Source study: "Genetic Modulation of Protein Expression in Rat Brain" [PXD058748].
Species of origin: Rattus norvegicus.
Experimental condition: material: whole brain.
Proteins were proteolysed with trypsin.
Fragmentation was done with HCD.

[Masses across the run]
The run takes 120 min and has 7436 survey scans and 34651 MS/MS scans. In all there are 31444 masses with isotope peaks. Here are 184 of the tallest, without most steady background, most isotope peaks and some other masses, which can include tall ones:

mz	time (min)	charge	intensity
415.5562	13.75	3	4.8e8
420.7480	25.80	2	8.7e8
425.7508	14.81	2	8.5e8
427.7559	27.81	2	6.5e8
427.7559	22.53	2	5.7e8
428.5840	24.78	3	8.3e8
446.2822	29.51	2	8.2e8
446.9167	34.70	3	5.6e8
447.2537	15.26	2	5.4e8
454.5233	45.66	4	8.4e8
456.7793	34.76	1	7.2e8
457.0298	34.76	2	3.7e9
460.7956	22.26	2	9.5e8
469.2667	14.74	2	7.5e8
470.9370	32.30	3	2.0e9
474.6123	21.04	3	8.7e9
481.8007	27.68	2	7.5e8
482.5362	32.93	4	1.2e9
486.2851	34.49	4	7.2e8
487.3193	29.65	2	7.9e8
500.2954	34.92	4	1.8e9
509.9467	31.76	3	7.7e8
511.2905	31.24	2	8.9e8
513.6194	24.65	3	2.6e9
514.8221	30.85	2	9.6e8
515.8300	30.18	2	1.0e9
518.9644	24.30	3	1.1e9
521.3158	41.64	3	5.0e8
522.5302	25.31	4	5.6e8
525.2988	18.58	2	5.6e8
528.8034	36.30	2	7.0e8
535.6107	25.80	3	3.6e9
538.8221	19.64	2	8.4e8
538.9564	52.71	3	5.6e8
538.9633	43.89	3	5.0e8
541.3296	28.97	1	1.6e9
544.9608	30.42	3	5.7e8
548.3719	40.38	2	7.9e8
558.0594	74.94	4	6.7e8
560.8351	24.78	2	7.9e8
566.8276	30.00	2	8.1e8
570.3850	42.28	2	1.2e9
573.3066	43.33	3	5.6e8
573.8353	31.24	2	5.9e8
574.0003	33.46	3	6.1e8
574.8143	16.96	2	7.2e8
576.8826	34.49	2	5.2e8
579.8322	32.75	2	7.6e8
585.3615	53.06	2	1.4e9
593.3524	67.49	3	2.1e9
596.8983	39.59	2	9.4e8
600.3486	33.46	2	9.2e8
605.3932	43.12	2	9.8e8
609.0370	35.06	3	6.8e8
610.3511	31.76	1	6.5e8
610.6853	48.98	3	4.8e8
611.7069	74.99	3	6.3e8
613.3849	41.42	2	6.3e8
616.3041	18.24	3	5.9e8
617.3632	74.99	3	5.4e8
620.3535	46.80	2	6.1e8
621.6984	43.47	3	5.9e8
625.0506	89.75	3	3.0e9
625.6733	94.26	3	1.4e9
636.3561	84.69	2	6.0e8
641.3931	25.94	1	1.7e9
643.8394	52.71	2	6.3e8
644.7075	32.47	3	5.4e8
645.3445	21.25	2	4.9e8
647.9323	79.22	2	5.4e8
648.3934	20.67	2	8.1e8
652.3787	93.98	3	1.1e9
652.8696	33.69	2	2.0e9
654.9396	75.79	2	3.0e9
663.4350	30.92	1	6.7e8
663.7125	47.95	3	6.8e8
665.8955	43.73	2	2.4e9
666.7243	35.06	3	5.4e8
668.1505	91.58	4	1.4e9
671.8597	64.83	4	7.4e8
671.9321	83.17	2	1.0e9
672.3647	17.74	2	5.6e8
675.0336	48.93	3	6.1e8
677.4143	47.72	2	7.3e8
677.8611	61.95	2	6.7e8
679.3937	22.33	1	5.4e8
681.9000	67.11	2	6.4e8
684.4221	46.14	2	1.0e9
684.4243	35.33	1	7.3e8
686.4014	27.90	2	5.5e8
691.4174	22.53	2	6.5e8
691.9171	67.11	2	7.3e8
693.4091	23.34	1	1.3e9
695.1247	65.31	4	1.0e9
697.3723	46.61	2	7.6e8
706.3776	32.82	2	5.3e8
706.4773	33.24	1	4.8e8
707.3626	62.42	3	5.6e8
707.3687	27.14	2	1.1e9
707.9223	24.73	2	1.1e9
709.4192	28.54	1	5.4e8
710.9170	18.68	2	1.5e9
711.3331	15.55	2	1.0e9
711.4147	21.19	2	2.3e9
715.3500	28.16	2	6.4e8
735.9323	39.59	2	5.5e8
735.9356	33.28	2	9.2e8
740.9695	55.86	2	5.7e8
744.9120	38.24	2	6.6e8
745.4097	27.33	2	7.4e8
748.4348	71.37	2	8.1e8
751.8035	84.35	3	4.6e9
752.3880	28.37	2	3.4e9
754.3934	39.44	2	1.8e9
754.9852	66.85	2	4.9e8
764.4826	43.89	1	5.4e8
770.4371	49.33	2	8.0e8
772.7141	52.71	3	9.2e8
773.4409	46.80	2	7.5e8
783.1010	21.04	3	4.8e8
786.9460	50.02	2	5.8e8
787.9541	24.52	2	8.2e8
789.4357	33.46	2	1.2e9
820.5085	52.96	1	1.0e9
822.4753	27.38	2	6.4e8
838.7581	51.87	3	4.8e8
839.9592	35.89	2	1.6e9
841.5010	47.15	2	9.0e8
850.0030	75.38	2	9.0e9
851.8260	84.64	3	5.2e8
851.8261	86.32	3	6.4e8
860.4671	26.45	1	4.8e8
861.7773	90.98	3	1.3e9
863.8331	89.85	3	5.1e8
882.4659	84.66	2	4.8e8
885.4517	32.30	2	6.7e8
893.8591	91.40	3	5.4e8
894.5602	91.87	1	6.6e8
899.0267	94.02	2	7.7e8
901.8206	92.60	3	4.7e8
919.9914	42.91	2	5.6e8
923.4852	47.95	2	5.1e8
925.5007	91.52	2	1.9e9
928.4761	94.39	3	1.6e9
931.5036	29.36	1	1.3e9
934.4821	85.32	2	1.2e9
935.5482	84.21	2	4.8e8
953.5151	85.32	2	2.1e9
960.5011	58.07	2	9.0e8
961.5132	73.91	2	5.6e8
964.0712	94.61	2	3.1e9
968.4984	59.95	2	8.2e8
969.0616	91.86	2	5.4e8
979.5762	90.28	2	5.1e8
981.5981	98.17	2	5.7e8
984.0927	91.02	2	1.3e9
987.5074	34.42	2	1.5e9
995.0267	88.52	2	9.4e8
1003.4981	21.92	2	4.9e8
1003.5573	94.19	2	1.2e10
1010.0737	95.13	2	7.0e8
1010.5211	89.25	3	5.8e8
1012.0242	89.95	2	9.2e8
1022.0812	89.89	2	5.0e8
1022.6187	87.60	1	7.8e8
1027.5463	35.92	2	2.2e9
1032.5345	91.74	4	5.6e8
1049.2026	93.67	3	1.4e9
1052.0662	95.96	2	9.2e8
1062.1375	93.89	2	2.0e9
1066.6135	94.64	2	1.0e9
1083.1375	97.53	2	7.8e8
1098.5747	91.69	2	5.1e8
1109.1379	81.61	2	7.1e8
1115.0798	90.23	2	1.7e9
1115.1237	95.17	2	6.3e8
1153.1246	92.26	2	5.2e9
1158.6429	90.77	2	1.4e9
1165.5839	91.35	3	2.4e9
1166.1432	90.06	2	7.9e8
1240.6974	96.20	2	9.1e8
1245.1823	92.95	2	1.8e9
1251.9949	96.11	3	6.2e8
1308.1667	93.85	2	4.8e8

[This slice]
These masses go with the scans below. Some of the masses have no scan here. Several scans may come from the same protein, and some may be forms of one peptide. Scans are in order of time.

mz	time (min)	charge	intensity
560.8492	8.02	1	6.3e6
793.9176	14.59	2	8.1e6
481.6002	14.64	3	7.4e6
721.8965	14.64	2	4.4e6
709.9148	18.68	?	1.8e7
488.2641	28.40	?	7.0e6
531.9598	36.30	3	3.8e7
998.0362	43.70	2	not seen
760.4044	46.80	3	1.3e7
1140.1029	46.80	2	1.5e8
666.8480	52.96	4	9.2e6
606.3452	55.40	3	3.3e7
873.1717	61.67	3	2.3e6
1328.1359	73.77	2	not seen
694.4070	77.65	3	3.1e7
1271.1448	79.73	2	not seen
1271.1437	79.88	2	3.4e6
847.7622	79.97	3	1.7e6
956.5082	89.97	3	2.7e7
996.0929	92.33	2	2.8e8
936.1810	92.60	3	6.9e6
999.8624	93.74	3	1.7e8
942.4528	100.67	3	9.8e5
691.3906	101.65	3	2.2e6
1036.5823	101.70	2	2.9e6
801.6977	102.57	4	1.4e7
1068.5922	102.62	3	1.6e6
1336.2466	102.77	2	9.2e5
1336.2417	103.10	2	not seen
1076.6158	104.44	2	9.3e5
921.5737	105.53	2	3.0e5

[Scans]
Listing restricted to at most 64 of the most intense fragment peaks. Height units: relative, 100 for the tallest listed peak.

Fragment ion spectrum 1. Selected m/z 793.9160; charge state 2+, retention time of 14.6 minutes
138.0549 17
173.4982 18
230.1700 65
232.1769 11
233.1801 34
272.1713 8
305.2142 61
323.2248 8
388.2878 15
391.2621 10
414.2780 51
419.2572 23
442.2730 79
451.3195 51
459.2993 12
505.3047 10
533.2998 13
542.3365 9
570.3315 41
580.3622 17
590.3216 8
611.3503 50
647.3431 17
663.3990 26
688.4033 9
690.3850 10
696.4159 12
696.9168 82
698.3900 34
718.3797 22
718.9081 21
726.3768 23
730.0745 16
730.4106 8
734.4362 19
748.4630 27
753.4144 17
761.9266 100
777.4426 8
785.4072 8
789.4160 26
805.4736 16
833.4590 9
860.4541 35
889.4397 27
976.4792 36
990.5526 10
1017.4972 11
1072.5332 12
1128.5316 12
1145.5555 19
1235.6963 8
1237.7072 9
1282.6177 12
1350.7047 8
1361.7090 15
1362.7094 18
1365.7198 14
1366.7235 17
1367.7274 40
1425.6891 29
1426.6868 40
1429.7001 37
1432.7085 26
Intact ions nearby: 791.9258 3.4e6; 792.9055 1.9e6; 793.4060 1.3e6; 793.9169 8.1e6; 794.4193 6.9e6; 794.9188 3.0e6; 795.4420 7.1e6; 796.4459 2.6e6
ID: [TMTpro]-HQQYDC[Carbamidomethyl]K[TMTpro]
Reliability: very strong, 99%
Fragment matches:
451.3195	y1
611.3503	y2
726.3768	y3
889.4397	y4
1017.4972	y5
1145.5555	y6
442.2730	b1
570.3315	b2
698.3900	b3
976.4792	b5
1128.5316	y6-NH3
414.2780	a1
542.3365	a2
785.4072	prec-NH3^2
305.2142	whole tag
Probable co-eluting peptide: [TMTpro]-NNGGAAAM[Oxidation]EK[TMTpro]/2 at m/z 793.92, with b2 533.2998, y2 580.3622, b3 590.3216, b4 647.3431, b5 718.3797, b6 789.4160, b7 860.4541

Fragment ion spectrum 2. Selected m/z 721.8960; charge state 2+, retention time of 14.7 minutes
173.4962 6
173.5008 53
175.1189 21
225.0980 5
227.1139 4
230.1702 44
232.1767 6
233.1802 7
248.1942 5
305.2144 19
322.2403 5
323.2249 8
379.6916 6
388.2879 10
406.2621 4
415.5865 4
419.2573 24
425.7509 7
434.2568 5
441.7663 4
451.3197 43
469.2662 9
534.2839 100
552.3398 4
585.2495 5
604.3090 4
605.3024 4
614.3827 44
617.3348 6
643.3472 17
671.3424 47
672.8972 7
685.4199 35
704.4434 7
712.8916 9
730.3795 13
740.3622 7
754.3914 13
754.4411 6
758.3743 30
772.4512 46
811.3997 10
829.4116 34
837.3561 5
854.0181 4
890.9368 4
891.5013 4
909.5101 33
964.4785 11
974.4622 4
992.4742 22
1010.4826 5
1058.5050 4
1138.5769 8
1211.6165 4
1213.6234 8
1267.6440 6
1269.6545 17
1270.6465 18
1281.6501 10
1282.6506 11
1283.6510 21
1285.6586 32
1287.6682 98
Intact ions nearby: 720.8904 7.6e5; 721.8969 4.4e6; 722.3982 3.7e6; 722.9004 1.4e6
ID: [TMTpro]-NDHSAYK[TMTpro]
Reliability: very strong, 99%
Fragment matches:
451.3197	y1
614.3827	y2
685.4199	y3
772.4512	y4
909.5101	y5
419.2573	b1
534.2839	b2
671.3424	b3
758.3743	b4
379.6916	b4^2
829.4116	b5
992.4742	b6
754.4411	y4-H2O
891.5013	y5-H2O
740.3622	b4-H2O
811.3997	b5-H2O
974.4622	b6-H2O
643.3472	a3
730.3795	a4
964.4785	a6
712.8916	prec-H2O^2
225.0980	int(HS)
305.2144	whole tag

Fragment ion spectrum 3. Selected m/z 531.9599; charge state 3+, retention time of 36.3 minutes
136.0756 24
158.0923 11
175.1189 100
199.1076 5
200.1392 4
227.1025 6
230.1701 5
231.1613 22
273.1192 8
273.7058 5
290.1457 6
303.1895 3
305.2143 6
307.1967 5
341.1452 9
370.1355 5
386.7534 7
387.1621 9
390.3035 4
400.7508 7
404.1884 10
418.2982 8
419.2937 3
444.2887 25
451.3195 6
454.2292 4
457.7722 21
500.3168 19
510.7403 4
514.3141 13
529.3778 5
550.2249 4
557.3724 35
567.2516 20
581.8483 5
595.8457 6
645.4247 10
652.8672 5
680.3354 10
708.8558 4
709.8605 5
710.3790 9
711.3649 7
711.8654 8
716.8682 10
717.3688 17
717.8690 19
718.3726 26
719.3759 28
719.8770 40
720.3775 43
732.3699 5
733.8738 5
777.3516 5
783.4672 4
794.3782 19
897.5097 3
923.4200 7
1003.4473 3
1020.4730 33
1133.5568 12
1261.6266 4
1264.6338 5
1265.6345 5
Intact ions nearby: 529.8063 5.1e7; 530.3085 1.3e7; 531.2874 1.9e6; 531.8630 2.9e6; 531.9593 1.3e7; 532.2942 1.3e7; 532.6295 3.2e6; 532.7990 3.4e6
ID: [TMTpro]-RLPENLYNDR
Reliability: very strong, 99%
Fragment matches:
175.1189	y1
290.1457	y2
404.1884	y3
567.2516	y4
680.3354	y5
794.3782	y6
923.4200	y7
1020.4730	y8
510.7403	y8^2
1133.5568	y9
231.1613	b1^2
400.7508	b4^2
457.7722	b5^2
514.3141	b6^2
595.8457	b7^2
652.8672	b8^2
710.3790	b9^2
158.0923	y1-NH3
273.1192	y2-NH3
387.1621	y3-NH3
550.2249	y4-NH3
777.3516	y6-NH3
1003.4473	y8-NH3
557.3724	b2-NH3
783.4672	b4-NH3
897.5097	b5-NH3
199.1076	int(PE-CO)
227.1025	int(PE)
341.1452	int(PEN)
454.2292	int(LPEN)
136.0756	immonium Y
305.2143	whole tag

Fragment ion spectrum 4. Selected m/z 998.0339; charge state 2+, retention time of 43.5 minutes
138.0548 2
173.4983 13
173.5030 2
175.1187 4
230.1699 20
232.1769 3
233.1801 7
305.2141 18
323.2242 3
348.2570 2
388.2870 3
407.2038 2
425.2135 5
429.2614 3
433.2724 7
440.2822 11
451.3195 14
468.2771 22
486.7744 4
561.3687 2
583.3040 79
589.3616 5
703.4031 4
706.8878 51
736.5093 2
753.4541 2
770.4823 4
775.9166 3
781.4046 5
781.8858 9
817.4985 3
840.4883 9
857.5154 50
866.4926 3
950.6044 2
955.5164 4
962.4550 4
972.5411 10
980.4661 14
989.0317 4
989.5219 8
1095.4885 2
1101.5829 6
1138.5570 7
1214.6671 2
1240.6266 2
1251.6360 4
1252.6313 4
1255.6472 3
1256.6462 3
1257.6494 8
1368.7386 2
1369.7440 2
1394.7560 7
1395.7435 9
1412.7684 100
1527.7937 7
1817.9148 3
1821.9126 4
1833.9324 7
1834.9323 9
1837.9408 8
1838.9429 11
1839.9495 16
ID: [TMTpro]-YDPTIEDSYRK[TMTpro]
Reliability: very strong, 99%
Fragment matches:
451.3195	y1
770.4823	y3
857.5154	y4
972.5411	y5
486.7744	y5^2
1101.5829	y6
1214.6671	y7
1412.7684	y9
706.8878	y9^2
1527.7937	y10
468.2771	b1
583.3040	b2
781.4046	b4
1138.5570	b7
753.4541	y3-NH3
840.4883	y4-NH3
955.5164	y5-NH3
1394.7560	y9-H2O
1395.7435	y9-NH3
440.2822	a1
989.0317	prec-H2O^2
989.5219	prec-NH3^2
407.2038	int(SYR)
305.2141	whole tag

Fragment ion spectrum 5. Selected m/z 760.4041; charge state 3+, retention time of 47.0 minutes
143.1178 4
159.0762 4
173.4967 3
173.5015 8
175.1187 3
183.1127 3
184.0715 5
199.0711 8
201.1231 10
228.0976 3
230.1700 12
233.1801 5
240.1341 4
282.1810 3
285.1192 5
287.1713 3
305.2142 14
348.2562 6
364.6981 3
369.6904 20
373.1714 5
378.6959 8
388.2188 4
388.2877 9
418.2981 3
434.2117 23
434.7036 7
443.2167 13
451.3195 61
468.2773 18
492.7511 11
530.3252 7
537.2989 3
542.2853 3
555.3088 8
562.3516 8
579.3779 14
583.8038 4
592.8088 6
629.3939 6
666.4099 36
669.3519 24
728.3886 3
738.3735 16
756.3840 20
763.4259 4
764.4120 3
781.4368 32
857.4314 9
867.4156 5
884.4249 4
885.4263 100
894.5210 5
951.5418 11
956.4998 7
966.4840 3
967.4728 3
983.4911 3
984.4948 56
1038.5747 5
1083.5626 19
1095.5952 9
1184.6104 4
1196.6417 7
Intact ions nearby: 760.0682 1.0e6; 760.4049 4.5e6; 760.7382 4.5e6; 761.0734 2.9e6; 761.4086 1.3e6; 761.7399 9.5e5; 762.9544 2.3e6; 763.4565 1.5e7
ID: [TMTpro]-YSNSEVVTGSGLDSQK[TMTpro]
Reliability: very strong, 99%
Fragment matches:
451.3195	y1
579.3779	y2
666.4099	y3
781.4368	y4
894.5210	y5
951.5418	y6
1038.5747	y7
1095.5952	y8
1196.6417	y9
468.2773	b1
555.3088	b2
669.3519	b3
756.3840	b4
885.4263	b5
984.4948	b6
1083.5626	b7
1184.6104	b8
562.3516	y2-NH3
763.4259	y4-H2O
764.4120	y4-NH3
537.2989	b2-H2O
738.3735	b4-H2O
867.4156	b5-H2O
966.4840	b6-H2O
967.4728	b6-NH3
728.3886	a4
857.4314	a5
956.4998	a6
159.0762	int(TG)
183.1127	int(VT-H2O)
201.1231	int(VT)
373.1714	int(SGLD)
305.2142	whole tag

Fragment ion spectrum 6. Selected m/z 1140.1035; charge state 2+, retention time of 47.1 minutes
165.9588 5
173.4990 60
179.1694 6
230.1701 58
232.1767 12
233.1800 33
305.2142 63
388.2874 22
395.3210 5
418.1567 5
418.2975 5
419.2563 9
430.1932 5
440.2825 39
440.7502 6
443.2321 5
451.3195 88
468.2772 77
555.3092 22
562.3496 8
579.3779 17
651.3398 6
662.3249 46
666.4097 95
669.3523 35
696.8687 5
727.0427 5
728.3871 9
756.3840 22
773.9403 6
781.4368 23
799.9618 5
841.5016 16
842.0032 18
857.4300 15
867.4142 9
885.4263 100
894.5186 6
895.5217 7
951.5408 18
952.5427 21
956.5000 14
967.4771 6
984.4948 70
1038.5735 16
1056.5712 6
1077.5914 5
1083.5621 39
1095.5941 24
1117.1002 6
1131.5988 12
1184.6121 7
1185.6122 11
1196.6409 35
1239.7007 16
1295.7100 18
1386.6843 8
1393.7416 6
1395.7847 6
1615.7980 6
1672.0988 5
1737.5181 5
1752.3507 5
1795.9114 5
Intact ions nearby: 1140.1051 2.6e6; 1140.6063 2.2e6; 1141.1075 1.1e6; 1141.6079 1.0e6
Same neutral mass as scan 5, in a different charge state and at about the same time. Shared peaks include scan 5's y2, y3, y4, y5, y6, y7, y8 and y9.
ID: [TMTpro]-YSNSEVVTGSGLDSQK[TMTpro]
Reliability: very strong, 99%
Fragment matches:
451.3195	y1
579.3779	y2
666.4097	y3
781.4368	y4
894.5186	y5
951.5408	y6
1038.5735	y7
1095.5941	y8
1196.6409	y9
1295.7100	y10
468.2772	b1
555.3092	b2
669.3523	b3
756.3840	b4
885.4263	b5
984.4948	b6
1083.5621	b7
1184.6121	b8
562.3496	y2-NH3
1077.5914	y8-H2O
651.3398	b3-H2O
867.4142	b5-H2O
967.4771	b6-NH3
440.2825	a1
728.3871	a4
857.4300	a5
956.5000	a6
1131.5988	prec-NH3^2
418.1567	int(SNSE)
430.1932	int(NSEV)
305.2142	whole tag
952.5427	y6 13C

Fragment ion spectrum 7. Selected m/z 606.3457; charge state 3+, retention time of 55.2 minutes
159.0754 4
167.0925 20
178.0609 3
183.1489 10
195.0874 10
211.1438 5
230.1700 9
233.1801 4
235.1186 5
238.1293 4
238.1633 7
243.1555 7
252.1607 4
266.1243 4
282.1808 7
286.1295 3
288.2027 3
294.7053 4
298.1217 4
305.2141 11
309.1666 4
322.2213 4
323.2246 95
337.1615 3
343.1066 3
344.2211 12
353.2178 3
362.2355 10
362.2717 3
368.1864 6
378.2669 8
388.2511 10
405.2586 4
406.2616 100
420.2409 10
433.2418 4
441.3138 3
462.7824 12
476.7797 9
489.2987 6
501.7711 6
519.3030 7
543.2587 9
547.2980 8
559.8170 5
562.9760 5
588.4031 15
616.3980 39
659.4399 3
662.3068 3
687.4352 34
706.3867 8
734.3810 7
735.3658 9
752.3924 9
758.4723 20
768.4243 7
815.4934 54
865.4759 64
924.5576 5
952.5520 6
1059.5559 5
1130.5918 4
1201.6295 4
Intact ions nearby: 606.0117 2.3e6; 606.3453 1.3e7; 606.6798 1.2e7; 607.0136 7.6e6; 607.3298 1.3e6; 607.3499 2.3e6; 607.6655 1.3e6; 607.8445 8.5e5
ID: [TMTpro]-GLM[Oxidation]GSVHGLSRNLR
Reliability: strong, 85%
Other contenders: something unlisted [very weak, 15%]
Fragment matches:
288.2027	y2
476.7797	y8^2
362.2355	b1
865.4759	b6
501.7711	b7^2
1059.5559	b8
305.2141	whole tag

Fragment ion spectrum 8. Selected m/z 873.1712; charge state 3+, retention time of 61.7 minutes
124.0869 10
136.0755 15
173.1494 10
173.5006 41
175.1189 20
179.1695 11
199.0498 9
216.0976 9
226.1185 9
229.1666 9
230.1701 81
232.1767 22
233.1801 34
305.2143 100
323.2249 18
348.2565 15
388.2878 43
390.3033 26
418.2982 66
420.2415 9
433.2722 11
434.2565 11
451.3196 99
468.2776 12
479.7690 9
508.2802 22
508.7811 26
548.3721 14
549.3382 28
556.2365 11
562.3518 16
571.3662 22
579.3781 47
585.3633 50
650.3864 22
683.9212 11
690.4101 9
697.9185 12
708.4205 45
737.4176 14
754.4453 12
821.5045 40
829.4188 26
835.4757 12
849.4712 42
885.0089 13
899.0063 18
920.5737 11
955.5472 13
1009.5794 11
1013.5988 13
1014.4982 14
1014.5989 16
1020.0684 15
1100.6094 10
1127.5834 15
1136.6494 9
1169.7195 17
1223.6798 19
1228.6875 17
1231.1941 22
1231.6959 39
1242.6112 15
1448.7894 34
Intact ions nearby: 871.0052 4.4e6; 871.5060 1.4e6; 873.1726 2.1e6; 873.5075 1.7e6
ID: [TMTpro]-LMTSK[TMTpro]PQSSEVLEQK[TMTpro]
Reliability: very strong, 99%
Fragment matches:
451.3196	y1
579.3781	y2
708.4205	y3
821.5045	y4
920.5737	y5
1136.6494	y7
1223.6798	y8
1448.7894	y10
1100.6094	y14^2
418.2982	b1
549.3382	b2
650.3864	b3
737.4176	b4
1169.7195	b5
585.3633	b5^2
697.9185	b7^2
849.4712	b10^2
899.0063	b11^2
955.5472	b12^2
1020.0684	b13^2
562.3518	y2-NH3
690.4101	y3-H2O
390.3033	a1
216.0976	int(QS)
226.1185	int(PQ)
305.2143	whole tag

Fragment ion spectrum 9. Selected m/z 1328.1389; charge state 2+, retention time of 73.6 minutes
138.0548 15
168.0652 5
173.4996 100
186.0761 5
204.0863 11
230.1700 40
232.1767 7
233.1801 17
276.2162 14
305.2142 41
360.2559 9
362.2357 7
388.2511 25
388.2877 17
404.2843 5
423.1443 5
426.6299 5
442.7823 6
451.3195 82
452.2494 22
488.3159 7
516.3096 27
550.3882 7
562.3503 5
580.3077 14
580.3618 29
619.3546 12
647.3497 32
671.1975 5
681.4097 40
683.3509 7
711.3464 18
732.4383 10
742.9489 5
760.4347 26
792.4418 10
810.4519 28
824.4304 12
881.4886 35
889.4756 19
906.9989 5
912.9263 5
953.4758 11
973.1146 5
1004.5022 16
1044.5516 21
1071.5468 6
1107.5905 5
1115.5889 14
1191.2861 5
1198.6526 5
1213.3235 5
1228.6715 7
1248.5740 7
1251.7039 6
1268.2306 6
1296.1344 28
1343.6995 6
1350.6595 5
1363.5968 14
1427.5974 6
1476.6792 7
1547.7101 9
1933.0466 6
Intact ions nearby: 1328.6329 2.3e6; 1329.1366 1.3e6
ID: [TMTpro]-M[Oxidation]QMLEDEDDLAYAETEK[TMTpro]
Reliability: very strong, 99%
Fragment matches:
451.3195	y1
580.3618	y2
681.4097	y3
810.4519	y4
881.4886	y5
1044.5516	y6
1115.5889	y7
1228.6715	y8
1343.6995	y9
452.2494	b1
580.3077	b2
711.3464	b3
824.4304	b4
953.4758	b5
1427.5974	b9
562.3503	y2-H2O
792.4418	y4-H2O
516.3096	b2-CH4SO
647.3497	b3-CH4SO
760.4347	b4-CH4SO
889.4756	b5-CH4SO
1004.5022	b6-CH4SO
1248.5740	b8-CH4SO
1363.5968	b9-CH4SO
1476.6792	b10-CH4SO
1547.7101	b11-CH4SO
683.3509	a3
1296.1344	prec-CH4SO^2
305.2142	whole tag

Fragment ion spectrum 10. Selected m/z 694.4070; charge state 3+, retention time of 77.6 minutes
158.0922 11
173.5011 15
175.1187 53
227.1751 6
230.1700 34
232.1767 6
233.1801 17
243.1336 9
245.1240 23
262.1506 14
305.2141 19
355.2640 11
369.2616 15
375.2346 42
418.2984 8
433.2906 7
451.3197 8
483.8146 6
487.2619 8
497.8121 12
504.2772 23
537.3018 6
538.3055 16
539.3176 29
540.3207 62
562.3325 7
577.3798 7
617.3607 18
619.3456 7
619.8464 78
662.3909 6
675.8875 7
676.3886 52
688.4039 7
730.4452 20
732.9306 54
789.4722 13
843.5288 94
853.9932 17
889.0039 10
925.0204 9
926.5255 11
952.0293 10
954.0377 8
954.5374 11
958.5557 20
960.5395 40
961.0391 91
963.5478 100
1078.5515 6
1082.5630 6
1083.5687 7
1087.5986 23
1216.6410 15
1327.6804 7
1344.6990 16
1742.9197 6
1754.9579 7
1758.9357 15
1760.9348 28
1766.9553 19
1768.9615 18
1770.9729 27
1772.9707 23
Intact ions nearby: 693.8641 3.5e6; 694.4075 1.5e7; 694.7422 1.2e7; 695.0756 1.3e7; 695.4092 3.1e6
ID: [TMTpro]-K[TMTpro]QEEDLLIEISR
Reliability: very strong, 99%
Fragment matches:
175.1187	y1
262.1506	y2
375.2346	y3
504.2772	y4
617.3607	y5
730.4452	y6
843.5288	y7
958.5557	y8
1087.5986	y9
1216.6410	y10
1344.6990	y11
369.2616	b1^2
433.2906	b2^2
497.8121	b3^2
562.3325	b4^2
619.8464	b5^2
676.3886	b6^2
732.9306	b7^2
789.4722	b8^2
853.9932	b9^2
158.0922	y1-NH3
245.1240	y2-NH3
1327.6804	y11-NH3
688.4039	prec-H2O^3
227.1751	int(LL)
243.1336	int(IE)
305.2141	whole tag

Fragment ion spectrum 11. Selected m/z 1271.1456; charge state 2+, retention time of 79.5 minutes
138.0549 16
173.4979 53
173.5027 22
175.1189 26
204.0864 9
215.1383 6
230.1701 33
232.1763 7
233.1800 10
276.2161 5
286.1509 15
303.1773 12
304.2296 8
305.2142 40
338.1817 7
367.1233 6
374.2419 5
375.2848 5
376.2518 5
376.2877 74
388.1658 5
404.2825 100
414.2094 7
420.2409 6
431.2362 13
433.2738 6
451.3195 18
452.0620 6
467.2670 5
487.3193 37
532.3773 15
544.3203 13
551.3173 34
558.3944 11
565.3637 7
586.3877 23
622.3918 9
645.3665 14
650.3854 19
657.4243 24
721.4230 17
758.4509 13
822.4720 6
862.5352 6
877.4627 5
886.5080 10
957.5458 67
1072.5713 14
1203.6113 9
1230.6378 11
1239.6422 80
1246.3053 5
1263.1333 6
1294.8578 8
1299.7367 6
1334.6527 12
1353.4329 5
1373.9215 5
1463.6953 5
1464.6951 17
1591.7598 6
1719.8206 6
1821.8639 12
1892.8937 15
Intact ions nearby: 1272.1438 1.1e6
ID: [TMTpro]-VM[Oxidation]VATQQEMMDAQLTLQQR
Reliability: very strong, 99%
Fragment matches:
175.1189	y1
303.1773	y2
431.2362	y3
544.3203	y4
645.3665	y5
758.4509	y6
886.5080	y7
957.5458	y8
1072.5713	y9
1203.6113	y10
1334.6527	y11
1463.6953	y12
1591.7598	y13
1719.8206	y14
404.2825	b1
551.3173	b2
650.3854	b3
721.4230	b4
822.4720	b5
286.1509	y2-NH3
414.2094	y3-NH3
487.3193	b2-CH4SO
586.3877	b3-CH4SO
657.4243	b4-CH4SO
376.2877	a1
622.3918	a3
215.1383	int(LT)
305.2142	whole tag

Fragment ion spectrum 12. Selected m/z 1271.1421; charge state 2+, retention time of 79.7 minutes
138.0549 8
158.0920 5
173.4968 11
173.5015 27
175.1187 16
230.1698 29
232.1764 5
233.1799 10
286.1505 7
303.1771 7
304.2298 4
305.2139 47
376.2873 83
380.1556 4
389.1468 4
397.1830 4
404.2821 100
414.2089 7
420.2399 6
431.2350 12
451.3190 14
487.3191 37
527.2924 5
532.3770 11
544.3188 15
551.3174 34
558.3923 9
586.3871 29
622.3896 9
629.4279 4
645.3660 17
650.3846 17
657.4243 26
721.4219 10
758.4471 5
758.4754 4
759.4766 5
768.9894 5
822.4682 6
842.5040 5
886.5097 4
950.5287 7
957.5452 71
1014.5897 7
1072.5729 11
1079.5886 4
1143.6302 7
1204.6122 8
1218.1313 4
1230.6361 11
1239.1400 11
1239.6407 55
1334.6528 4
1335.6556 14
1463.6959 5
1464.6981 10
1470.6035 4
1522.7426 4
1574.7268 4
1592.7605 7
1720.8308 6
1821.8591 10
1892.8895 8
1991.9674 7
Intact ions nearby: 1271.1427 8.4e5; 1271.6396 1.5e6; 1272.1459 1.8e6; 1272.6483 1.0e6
Same precursor as scan 11 and at about the same time. Recurring here: scan 11's y4, y5, y6, y7, y8, y9, y11 and y12.
ID: [TMTpro]-VM[Oxidation]VATQQEMMDAQLTLQQR
Reliability: very strong, 99%
Fragment matches:
175.1187	y1
303.1771	y2
431.2350	y3
544.3188	y4
645.3660	y5
758.4471	y6
886.5097	y7
957.5452	y8
1072.5729	y9
1334.6528	y11
1463.6959	y12
404.2821	b1
551.3174	b2
650.3846	b3
721.4219	b4
822.4682	b5
950.5287	b6
158.0920	y1-NH3
286.1505	y2-NH3
414.2089	y3-NH3
527.2924	y4-NH3
1574.7268	y13-NH3
487.3191	b2-CH4SO
586.3871	b3-CH4SO
657.4243	b4-CH4SO
758.4754	b5-CH4SO
1014.5897	b7-CH4SO
1143.6302	b8-CH4SO
376.2873	a1
622.3896	a3
1239.1400	prec-CH4SO^2
389.1468	int(QEM)
305.2139	whole tag

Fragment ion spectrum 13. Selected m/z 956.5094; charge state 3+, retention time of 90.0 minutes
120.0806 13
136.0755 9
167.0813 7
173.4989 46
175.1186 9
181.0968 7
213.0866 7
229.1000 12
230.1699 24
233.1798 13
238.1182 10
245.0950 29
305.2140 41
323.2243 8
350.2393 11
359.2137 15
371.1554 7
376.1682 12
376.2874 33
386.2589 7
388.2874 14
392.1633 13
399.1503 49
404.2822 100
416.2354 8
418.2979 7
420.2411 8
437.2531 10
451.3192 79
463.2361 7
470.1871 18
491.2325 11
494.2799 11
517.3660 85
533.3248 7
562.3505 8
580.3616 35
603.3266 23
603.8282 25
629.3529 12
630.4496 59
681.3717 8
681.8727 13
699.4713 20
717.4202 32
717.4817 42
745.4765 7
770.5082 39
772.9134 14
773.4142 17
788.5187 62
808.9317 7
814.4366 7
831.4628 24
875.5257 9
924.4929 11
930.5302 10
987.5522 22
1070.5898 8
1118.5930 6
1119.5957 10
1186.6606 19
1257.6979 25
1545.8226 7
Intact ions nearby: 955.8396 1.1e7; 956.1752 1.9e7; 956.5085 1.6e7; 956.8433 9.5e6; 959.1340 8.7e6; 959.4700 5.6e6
ID: [TMTpro]-VIISTPSADAPM[Oxidation]FVMGVNHEK[TMTpro]
Reliability: strong, 95%
Fragment matches:
451.3192	y1
580.3616	y2
717.4202	y3
359.2137	y3^2
831.4628	y4
416.2354	y4^2
930.5302	y5
987.5522	y6
494.2799	y6^2
1118.5930	y7
404.2822	b1
517.3660	b2
630.4496	b3
717.4817	b4
562.3505	y2-H2O
814.4366	y4-NH3
699.4713	b4-H2O
376.2874	a1
245.0950	int(PM[Oxidation])
371.1554	int(PSAD)
392.1633	int(PM[Oxidation]F)
491.2325	int(PM[Oxidation]FV)
120.0806	immonium F
305.2140	whole tag

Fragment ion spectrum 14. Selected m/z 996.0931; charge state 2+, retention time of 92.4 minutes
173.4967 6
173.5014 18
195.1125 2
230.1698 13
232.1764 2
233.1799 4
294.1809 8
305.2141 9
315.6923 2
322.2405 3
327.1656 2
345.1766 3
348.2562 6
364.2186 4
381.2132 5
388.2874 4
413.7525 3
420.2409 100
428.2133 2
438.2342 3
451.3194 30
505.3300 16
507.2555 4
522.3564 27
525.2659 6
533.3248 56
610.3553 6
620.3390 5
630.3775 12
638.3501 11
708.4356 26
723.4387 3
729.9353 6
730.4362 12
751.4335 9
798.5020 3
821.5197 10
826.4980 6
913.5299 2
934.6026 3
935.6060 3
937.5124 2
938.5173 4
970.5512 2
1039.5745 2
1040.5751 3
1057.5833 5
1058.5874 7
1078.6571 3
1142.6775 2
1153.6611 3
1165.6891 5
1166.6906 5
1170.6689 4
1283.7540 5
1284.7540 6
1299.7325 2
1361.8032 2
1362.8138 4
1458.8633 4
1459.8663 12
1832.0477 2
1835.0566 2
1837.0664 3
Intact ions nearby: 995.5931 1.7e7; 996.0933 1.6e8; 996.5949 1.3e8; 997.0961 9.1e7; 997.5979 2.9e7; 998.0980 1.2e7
ID: [TMTpro]-DLPPVSGSIIWAK[TMTpro]
Reliability: very strong, 99%
Fragment matches:
451.3194	y1
522.3564	y2
708.4356	y3
821.5197	y4
934.6026	y5
1078.6571	y7
1165.6891	y8
1361.8032	y10
1458.8633	y11
729.9353	y11^2
420.2409	b1
533.3248	b2
630.3775	b3
826.4980	b5
913.5299	b6
970.5512	b7
1057.5833	b8
1170.6689	b9
1283.7540	b10
1039.5745	b8-H2O
505.3300	a2
798.5020	a5
1142.6775	a9
195.1125	int(PP)
294.1809	int(PPV)
345.1766	int(SGSI)
381.2132	int(PPVS)
428.2133	int(PVSGS)
438.2342	int(PPVSG)
525.2659	int(PPVSGS)
305.2141	whole tag
935.6060	y5 13C
1040.5751	b8-H2O 13C
1166.6906	y8 13C
1284.7540	b10 13C

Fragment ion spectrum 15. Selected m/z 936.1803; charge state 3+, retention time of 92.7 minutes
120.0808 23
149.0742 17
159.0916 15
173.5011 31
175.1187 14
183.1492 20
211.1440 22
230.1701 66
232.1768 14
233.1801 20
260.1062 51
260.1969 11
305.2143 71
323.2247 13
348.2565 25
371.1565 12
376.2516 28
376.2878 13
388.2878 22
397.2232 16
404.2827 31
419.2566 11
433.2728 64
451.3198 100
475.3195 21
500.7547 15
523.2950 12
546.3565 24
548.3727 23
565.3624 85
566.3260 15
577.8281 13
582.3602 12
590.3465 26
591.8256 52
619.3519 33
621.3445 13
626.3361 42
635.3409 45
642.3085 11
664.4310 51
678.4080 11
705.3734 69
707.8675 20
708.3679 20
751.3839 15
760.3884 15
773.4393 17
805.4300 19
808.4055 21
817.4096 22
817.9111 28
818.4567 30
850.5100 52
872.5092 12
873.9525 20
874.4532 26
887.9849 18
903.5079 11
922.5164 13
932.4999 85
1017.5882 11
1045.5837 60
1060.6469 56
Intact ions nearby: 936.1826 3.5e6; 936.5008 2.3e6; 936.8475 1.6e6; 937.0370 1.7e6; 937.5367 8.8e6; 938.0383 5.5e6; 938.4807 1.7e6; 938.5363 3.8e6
ID: [TMTpro]-AVDDLNLHSYSNLPIWVNK[TMTpro]
Reliability: very strong, 99%
Fragment matches:
451.3198	y1
565.3624	y2
664.4310	y3
850.5100	y4
1060.6469	y6
376.2516	b1
475.3195	b2
590.3465	b3
705.3734	b4
818.4567	b5
932.4999	b6
1045.5837	b7
591.8256	b8^2
635.3409	b9^2
760.3884	b11^2
817.4096	b12^2
873.9525	b13^2
626.3361	b9-H2O^2
707.8675	b10-H2O^2
751.3839	b11-H2O^2
808.4055	b12-H2O^2
348.2565	a1
1017.5882	a7
183.1492	int(LP-CO)
211.1440	int(LP)
397.2232	int(PIW)
159.0916	immonium W
305.2143	whole tag
708.3679	b10-H2O^2 13C
817.9111	b12^2 13C
874.4532	b13^2 13C

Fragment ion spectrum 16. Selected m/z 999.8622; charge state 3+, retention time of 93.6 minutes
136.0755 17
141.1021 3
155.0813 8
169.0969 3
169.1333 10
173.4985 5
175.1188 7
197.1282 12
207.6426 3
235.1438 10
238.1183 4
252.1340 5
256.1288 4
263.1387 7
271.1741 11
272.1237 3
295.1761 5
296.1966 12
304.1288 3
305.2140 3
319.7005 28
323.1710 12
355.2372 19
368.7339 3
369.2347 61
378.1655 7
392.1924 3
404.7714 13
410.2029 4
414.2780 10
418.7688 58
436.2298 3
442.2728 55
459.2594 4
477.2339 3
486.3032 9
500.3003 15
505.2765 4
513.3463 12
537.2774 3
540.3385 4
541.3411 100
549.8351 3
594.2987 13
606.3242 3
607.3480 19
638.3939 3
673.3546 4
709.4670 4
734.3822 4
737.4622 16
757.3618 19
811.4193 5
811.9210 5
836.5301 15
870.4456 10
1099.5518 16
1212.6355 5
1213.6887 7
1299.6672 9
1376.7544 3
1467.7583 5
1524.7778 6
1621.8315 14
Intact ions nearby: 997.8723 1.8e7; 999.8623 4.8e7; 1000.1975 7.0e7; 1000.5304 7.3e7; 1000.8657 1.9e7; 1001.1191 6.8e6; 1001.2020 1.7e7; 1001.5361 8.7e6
ID: [TMTpro]-HVPVVYVDYPGPASLTQIYGTFNR
Reliability: very strong, 99%
Fragment matches:
175.1188	y1
436.2298	y3
537.2774	y4
594.2987	y5
757.3618	y6
870.4456	y7
1099.5518	y9
1212.6355	y10
1299.6672	y11
1467.7583	y13
734.3822	y13^2
1524.7778	y14
1621.8315	y15
811.4193	y15^2
442.2728	b1
541.3411	b2
271.1741	b2^2
638.3939	b3
319.7005	b3^2
737.4622	b4
369.2347	b4^2
836.5301	b5
418.7688	b5^2
500.3003	b6^2
549.8351	b7^2
1213.6887	b8
607.3480	b8^2
1376.7544	b9
414.2780	a1
513.3463	a2
709.4670	a4
141.1021	int(PA-CO)
155.0813	int(PG)
169.0969	int(PA)
169.1333	int(VP-CO)
197.1282	int(VP)
235.1438	int(VY-CO)
238.1183	int(PAS-H2O)
252.1340	int(PGP)
256.1288	int(PAS)
263.1387	int(VY)
296.1966	int(VPV)
323.1710	int(PGPA)
378.1655	int(YVD)
410.2029	int(PGPAS)
459.2594	int(PVVY)
477.2339	int(VYVD)
673.3546	int(PVVYVD)
136.0755	immonium Y
305.2140	whole tag
811.9210	y15^2 13C

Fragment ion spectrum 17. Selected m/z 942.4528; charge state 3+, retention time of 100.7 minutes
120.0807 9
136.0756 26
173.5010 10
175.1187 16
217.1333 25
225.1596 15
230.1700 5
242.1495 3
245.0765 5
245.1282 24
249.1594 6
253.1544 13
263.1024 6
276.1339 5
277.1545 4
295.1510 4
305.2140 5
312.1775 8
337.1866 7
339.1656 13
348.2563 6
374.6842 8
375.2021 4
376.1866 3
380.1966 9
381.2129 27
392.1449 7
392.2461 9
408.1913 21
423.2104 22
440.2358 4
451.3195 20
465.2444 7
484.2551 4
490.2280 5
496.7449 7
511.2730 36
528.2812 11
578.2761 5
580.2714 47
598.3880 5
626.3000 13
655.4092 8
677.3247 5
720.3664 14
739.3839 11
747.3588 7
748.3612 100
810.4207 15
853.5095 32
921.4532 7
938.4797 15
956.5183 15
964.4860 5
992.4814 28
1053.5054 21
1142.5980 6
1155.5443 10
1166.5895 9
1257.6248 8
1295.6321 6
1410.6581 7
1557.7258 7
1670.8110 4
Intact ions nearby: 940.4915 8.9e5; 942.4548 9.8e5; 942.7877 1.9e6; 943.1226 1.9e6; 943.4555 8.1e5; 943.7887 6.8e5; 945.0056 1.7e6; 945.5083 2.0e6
ID: [TMTpro]-C[Carbamidomethyl]DPAPFYLFDEIDQALDAQHR
Reliability: very strong, 99%
Fragment matches:
175.1187	y1
312.1775	y2
440.2358	y3
511.2730	y4
626.3000	y5
739.3839	y6
810.4207	y7
938.4797	y8
1053.5054	y9
1166.5895	y10
1295.6321	y11
1410.6581	y12
1557.7258	y13
1670.8110	y14
465.2444	b1
580.2714	b2
677.3247	b3
748.3612	b4
992.4814	b6
1155.5443	b7
295.1510	y2-NH3
423.2104	y3-NH3
921.4532	y8-NH3
720.3664	a4
964.4860	a6
217.1333	int(PF-CO)
245.0765	int(DE)
245.1282	int(PF)
249.1594	int(YL-CO)
263.1024	int(FD)
277.1545	int(YL)
376.1866	int(LFD)
392.1449	int(FDE)
408.1913	int(PFY)
120.0807	immonium F
136.0756	immonium Y
305.2140	whole tag

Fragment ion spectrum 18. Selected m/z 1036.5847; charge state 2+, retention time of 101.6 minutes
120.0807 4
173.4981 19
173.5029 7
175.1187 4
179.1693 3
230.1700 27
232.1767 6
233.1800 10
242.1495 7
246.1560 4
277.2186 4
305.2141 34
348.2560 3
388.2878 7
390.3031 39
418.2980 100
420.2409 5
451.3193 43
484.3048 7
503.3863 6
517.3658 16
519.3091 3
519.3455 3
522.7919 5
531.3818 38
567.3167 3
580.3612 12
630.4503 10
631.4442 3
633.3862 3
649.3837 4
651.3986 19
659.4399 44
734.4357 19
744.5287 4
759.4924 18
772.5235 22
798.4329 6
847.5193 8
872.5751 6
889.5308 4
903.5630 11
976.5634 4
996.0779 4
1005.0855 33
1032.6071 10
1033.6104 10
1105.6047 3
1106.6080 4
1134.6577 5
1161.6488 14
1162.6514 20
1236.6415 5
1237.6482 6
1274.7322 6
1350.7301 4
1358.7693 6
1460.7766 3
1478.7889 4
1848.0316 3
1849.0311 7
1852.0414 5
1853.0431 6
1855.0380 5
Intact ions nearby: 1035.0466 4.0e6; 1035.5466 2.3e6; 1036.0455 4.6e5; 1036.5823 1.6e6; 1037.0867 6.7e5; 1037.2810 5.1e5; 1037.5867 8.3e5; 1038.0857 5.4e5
ID: [TMTpro]-LIQLMEEIM[Oxidation]AEK[TMTpro]
Reliability: very strong, 99%
Fragment matches:
451.3193	y1
580.3612	y2
651.3986	y3
798.4329	y4
418.2980	b1
531.3818	b2
659.4399	b3
772.5235	b4
903.5630	b5
1032.6071	b6
1161.6488	b7
1274.7322	b8
633.3862	y3-H2O
734.4357	y4-CH4SO
847.5193	y5-CH4SO
976.5634	y6-CH4SO
1105.6047	y7-CH4SO
1236.6415	y8-CH4SO
390.3031	a1
503.3863	a2
631.4442	a3
744.5287	a4
242.1495	int(IQ)
305.2141	whole tag
1033.6104	b6 13C
1106.6080	y7-CH4SO 13C
1237.6482	y8-CH4SO 13C

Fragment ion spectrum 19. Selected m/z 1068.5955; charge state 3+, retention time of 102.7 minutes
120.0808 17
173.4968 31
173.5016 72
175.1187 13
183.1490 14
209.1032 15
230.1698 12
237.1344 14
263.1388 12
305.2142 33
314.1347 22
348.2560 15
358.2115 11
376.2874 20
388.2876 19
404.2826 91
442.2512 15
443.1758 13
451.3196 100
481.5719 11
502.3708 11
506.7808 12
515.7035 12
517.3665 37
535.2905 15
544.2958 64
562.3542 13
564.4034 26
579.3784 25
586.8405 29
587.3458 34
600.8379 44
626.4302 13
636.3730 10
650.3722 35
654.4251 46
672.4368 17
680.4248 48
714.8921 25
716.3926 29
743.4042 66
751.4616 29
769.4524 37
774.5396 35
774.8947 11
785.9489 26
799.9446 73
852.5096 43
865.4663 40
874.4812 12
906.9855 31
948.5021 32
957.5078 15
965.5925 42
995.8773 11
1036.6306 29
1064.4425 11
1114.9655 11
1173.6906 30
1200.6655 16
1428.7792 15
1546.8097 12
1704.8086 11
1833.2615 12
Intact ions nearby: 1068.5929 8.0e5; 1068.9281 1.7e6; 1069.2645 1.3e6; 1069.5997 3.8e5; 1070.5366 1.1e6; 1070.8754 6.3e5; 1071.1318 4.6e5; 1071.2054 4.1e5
ID: [TMTpro]-VIHDNFGIVEGLMTTVHAITATQK[TMTpro]
Reliability: very strong, 99%
Fragment matches:
451.3196	y1
579.3784	y2
680.4248	y3
751.4616	y4
852.5096	y5
965.5925	y6
1036.6306	y7
1173.6906	y8
587.3458	y8^2
404.2826	b1
517.3665	b2
654.4251	b3
769.4524	b4
442.2512	b5^2
544.2958	b7^2
1200.6655	b8
600.8379	b8^2
650.3722	b9^2
1428.7792	b10
714.8921	b10^2
743.4042	b11^2
799.9446	b12^2
865.4663	b13^2
562.3542	y2-NH3
506.7808	b6-H2O^2
535.2905	b7-H2O^2
906.9855	b14-H2O^2
957.5078	b15-H2O^2
376.2874	a1
626.4302	a3
209.1032	int(HA)
237.1344	int(VH)
120.0808	immonium F
305.2142	whole tag

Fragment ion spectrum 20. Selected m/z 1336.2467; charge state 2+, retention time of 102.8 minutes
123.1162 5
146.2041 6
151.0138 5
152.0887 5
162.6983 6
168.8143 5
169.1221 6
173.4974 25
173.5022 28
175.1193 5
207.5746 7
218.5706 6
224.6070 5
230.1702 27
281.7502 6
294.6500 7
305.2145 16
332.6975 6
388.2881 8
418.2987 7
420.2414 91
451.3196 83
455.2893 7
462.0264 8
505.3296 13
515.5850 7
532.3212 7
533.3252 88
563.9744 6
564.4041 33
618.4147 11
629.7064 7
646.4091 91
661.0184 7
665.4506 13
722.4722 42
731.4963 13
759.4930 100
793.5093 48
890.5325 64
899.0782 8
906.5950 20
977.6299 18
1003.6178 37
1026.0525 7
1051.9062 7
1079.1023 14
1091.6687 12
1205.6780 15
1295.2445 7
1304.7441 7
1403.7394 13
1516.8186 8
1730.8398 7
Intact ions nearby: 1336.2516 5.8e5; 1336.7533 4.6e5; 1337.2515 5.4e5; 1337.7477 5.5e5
ID: [TMTpro]-DILLMLSDM[Oxidation]DINAIAGTLK[TMTpro]
Reliability: very strong, 99%
Fragment matches:
451.3196	y1
564.4041	y2
665.4506	y3
722.4722	y4
793.5093	y5
906.5950	y6
977.6299	y7
1091.6687	y8
420.2414	b1
533.3252	b2
646.4091	b3
759.4930	b4
890.5325	b5
1003.6178	b6
1205.6780	b8
1403.7394	b10-CH4SO
1516.8186	b11-CH4SO
505.3296	a2
618.4147	a3
731.4963	a4
305.2145	whole tag

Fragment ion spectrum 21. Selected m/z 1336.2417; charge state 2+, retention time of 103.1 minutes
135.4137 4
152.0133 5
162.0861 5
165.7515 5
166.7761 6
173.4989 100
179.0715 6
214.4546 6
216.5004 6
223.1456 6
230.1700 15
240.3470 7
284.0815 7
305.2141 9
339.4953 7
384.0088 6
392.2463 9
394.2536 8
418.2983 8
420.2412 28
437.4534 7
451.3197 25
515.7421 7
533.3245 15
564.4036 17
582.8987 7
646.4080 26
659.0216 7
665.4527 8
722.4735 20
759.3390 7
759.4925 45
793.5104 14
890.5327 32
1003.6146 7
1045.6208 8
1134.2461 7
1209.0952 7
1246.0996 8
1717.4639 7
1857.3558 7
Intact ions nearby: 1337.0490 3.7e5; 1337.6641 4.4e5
The same precursor as scan 20 and at about the same time. Shared peaks include scan 20's b4, b5, b6, y1, y2, y3, y4 and y5.
ID: [TMTpro]-DILLMLSDM[Oxidation]DINAIAGTLK[TMTpro]
Reliability: very strong, 99%
Fragment matches:
451.3197	y1
564.4036	y2
665.4527	y3
722.4735	y4
793.5104	y5
420.2412	b1
533.3245	b2
646.4080	b3
759.4925	b4
890.5327	b5
1003.6146	b6
392.2463	a1
305.2141	whole tag

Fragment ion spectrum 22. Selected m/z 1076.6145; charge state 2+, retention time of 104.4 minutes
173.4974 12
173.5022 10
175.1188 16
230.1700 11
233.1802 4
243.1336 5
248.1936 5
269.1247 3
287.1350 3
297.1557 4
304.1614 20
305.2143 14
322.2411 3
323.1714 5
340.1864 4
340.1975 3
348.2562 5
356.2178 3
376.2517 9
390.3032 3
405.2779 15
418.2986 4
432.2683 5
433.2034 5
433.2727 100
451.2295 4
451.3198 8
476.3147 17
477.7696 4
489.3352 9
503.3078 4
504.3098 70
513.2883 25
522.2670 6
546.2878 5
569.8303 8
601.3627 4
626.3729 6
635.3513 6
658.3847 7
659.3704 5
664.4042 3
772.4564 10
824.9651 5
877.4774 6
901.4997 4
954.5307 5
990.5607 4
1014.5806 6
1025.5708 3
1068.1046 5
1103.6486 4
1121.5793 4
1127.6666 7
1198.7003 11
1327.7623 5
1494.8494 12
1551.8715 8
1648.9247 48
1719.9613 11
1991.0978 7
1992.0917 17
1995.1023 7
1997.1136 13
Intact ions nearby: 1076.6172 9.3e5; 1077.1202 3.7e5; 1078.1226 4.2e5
ID: [TMTpro]-QAPGPAQALLELLLEER
Reliability: very strong, 99%
Fragment matches:
175.1188	y1
304.1614	y2
433.2034	y3
546.2878	y4
659.3704	y5
772.4564	y6
901.4997	y7
1014.5806	y8
1127.6666	y9
1198.7003	y10
1494.8494	y13
1551.8715	y14
1648.9247	y15
824.9651	y15^2
1719.9613	y16
433.2727	b1
504.3098	b2
601.3627	b3
658.3847	b4
954.5307	b7
1025.5708	b8
287.1350	y2-NH3
405.2779	a1
476.3147	a2
1068.1046	prec-NH3^2
243.1336	int(LE)
297.1557	int(PAQ)
323.1714	int(APGP)
356.2178	int(LLE)
451.2295	int(PGPAQ)
522.2670	int(PGPAQA)
305.2143	whole tag

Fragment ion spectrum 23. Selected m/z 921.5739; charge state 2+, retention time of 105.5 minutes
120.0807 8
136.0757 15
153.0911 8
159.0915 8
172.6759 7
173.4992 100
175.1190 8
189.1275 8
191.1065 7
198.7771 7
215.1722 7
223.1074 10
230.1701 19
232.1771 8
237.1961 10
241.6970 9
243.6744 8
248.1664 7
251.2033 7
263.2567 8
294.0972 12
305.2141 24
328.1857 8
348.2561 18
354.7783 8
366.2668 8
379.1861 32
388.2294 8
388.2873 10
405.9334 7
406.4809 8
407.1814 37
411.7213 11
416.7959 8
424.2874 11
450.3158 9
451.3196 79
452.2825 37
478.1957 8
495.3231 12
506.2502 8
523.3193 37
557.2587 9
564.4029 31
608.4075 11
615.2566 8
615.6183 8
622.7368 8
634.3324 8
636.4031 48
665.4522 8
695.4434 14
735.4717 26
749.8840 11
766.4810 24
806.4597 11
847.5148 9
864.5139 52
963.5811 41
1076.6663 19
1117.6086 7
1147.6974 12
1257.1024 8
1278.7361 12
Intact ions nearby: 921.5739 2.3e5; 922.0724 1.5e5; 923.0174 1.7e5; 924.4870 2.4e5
ID: [TMTpro]-FALVEVIAMIK[TMTpro]
Reliability: very strong, 99%
Fragment matches:
451.3196	y1
564.4029	y2
695.4434	y3
766.4810	y4
452.2825	b1
523.3193	b2
636.4031	b3
735.4717	b4
864.5139	b5
963.5811	b6
1076.6663	b7
1147.6974	b8
1278.7361	b9
424.2874	a1
495.3231	a2
608.4075	a3
328.1857	int(VEV)
120.0807	immonium F
305.2141	whole tag

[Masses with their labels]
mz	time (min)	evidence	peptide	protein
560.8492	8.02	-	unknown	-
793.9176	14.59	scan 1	[TMTpro]-HQQYDC[Carbamidomethyl]K[TMTpro]	Abr
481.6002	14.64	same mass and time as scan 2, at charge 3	[TMTpro]-NDHSAYK[TMTpro]	Cyfip2
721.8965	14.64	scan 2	[TMTpro]-NDHSAYK[TMTpro]	Cyfip2
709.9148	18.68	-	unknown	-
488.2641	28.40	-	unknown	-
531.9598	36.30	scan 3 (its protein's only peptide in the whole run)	[TMTpro]-RLPENLYNDR	Uqcrb (rests on one peptide)
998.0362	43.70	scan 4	[TMTpro]-YDPTIEDSYRK[TMTpro]	Rap1b (or a close relative)
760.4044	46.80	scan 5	[TMTpro]-YSNSEVVTGSGLDSQK[TMTpro]	Cyfip2
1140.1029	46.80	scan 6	[TMTpro]-YSNSEVVTGSGLDSQK[TMTpro]	Cyfip2
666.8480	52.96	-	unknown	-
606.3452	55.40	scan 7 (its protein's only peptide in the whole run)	[TMTpro]-GLM[Oxidation]GSVHGLSRNLR	Zhx3 (rests on one peptide)
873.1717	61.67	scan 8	[TMTpro]-LMTSK[TMTpro]PQSSEVLEQK[TMTpro]	Ndufv3
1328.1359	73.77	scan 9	[TMTpro]-M[Oxidation]QMLEDEDDLAYAETEK[TMTpro]	Dync1h1
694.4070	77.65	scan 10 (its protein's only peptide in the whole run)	[TMTpro]-K[TMTpro]QEEDLLIEISR	Chkb (rests on one peptide)
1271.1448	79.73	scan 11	[TMTpro]-VM[Oxidation]VATQQEMMDAQLTLQQR	Ndufb7
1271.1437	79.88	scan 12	[TMTpro]-VM[Oxidation]VATQQEMMDAQLTLQQR	Ndufb7
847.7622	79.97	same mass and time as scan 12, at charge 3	[TMTpro]-VM[Oxidation]VATQQEMMDAQLTLQQR	Ndufb7
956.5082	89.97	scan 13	[TMTpro]-VIISTPSADAPM[Oxidation]FVMGVNHEK[TMTpro]	a variant or close relative of Gapdh
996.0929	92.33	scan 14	[TMTpro]-DLPPVSGSIIWAK[TMTpro]	Dync1h1
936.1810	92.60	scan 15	[TMTpro]-AVDDLNLHSYSNLPIWVNK[TMTpro]	Dync1h1
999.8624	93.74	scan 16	[TMTpro]-HVPVVYVDYPGPASLTQIYGTFNR	Dync1h1
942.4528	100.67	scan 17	[TMTpro]-C[Carbamidomethyl]DPAPFYLFDEIDQALDAQHR	Smc3
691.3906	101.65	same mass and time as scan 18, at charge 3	[TMTpro]-LIQLMEEIM[Oxidation]AEK[TMTpro]	Ddx17
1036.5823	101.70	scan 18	[TMTpro]-LIQLMEEIM[Oxidation]AEK[TMTpro]	Ddx17
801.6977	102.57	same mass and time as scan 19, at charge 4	[TMTpro]-VIHDNFGIVEGLMTTVHAITATQK[TMTpro]	Gapdh
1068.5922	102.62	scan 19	[TMTpro]-VIHDNFGIVEGLMTTVHAITATQK[TMTpro]	Gapdh
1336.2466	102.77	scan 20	[TMTpro]-DILLMLSDM[Oxidation]DINAIAGTLK[TMTpro]	Abr
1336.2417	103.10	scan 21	[TMTpro]-DILLMLSDM[Oxidation]DINAIAGTLK[TMTpro]	Abr
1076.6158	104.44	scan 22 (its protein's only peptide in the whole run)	[TMTpro]-QAPGPAQALLELLLEER	Zfyve26 (rests on one peptide)
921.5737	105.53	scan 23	[TMTpro]-FALVEVIAMIK[TMTpro]	a variant or close relative of Cyfip2

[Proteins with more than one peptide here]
- Scans 1, 20 and 21: 2 peptides of Active breakpoint cluster region-related protein (Abr, A0A0G2JTR4). These scans cover residues 341-347 and 704-722 of its 859 residues.
- Scans 2, 5, 6 and 23: 3 peptides of Cytoplasmic FMR1-interacting protein (Cyfip2, A0A0G2JT63) or of its close relatives.
- Scans 9, 14, 15 and 16: 4 peptides of Cytoplasmic dynein 1 heavy chain 1 (Dync1h1, P38650). These scans cover residues 638-650, 882-900, 2728-2751 and 4344-4360 of its 4644 residues.
- Scans 13 and 19: 2 peptides of Glyceraldehyde-3-phosphate dehydrogenase (Gapdh, P04797) or of its close relatives.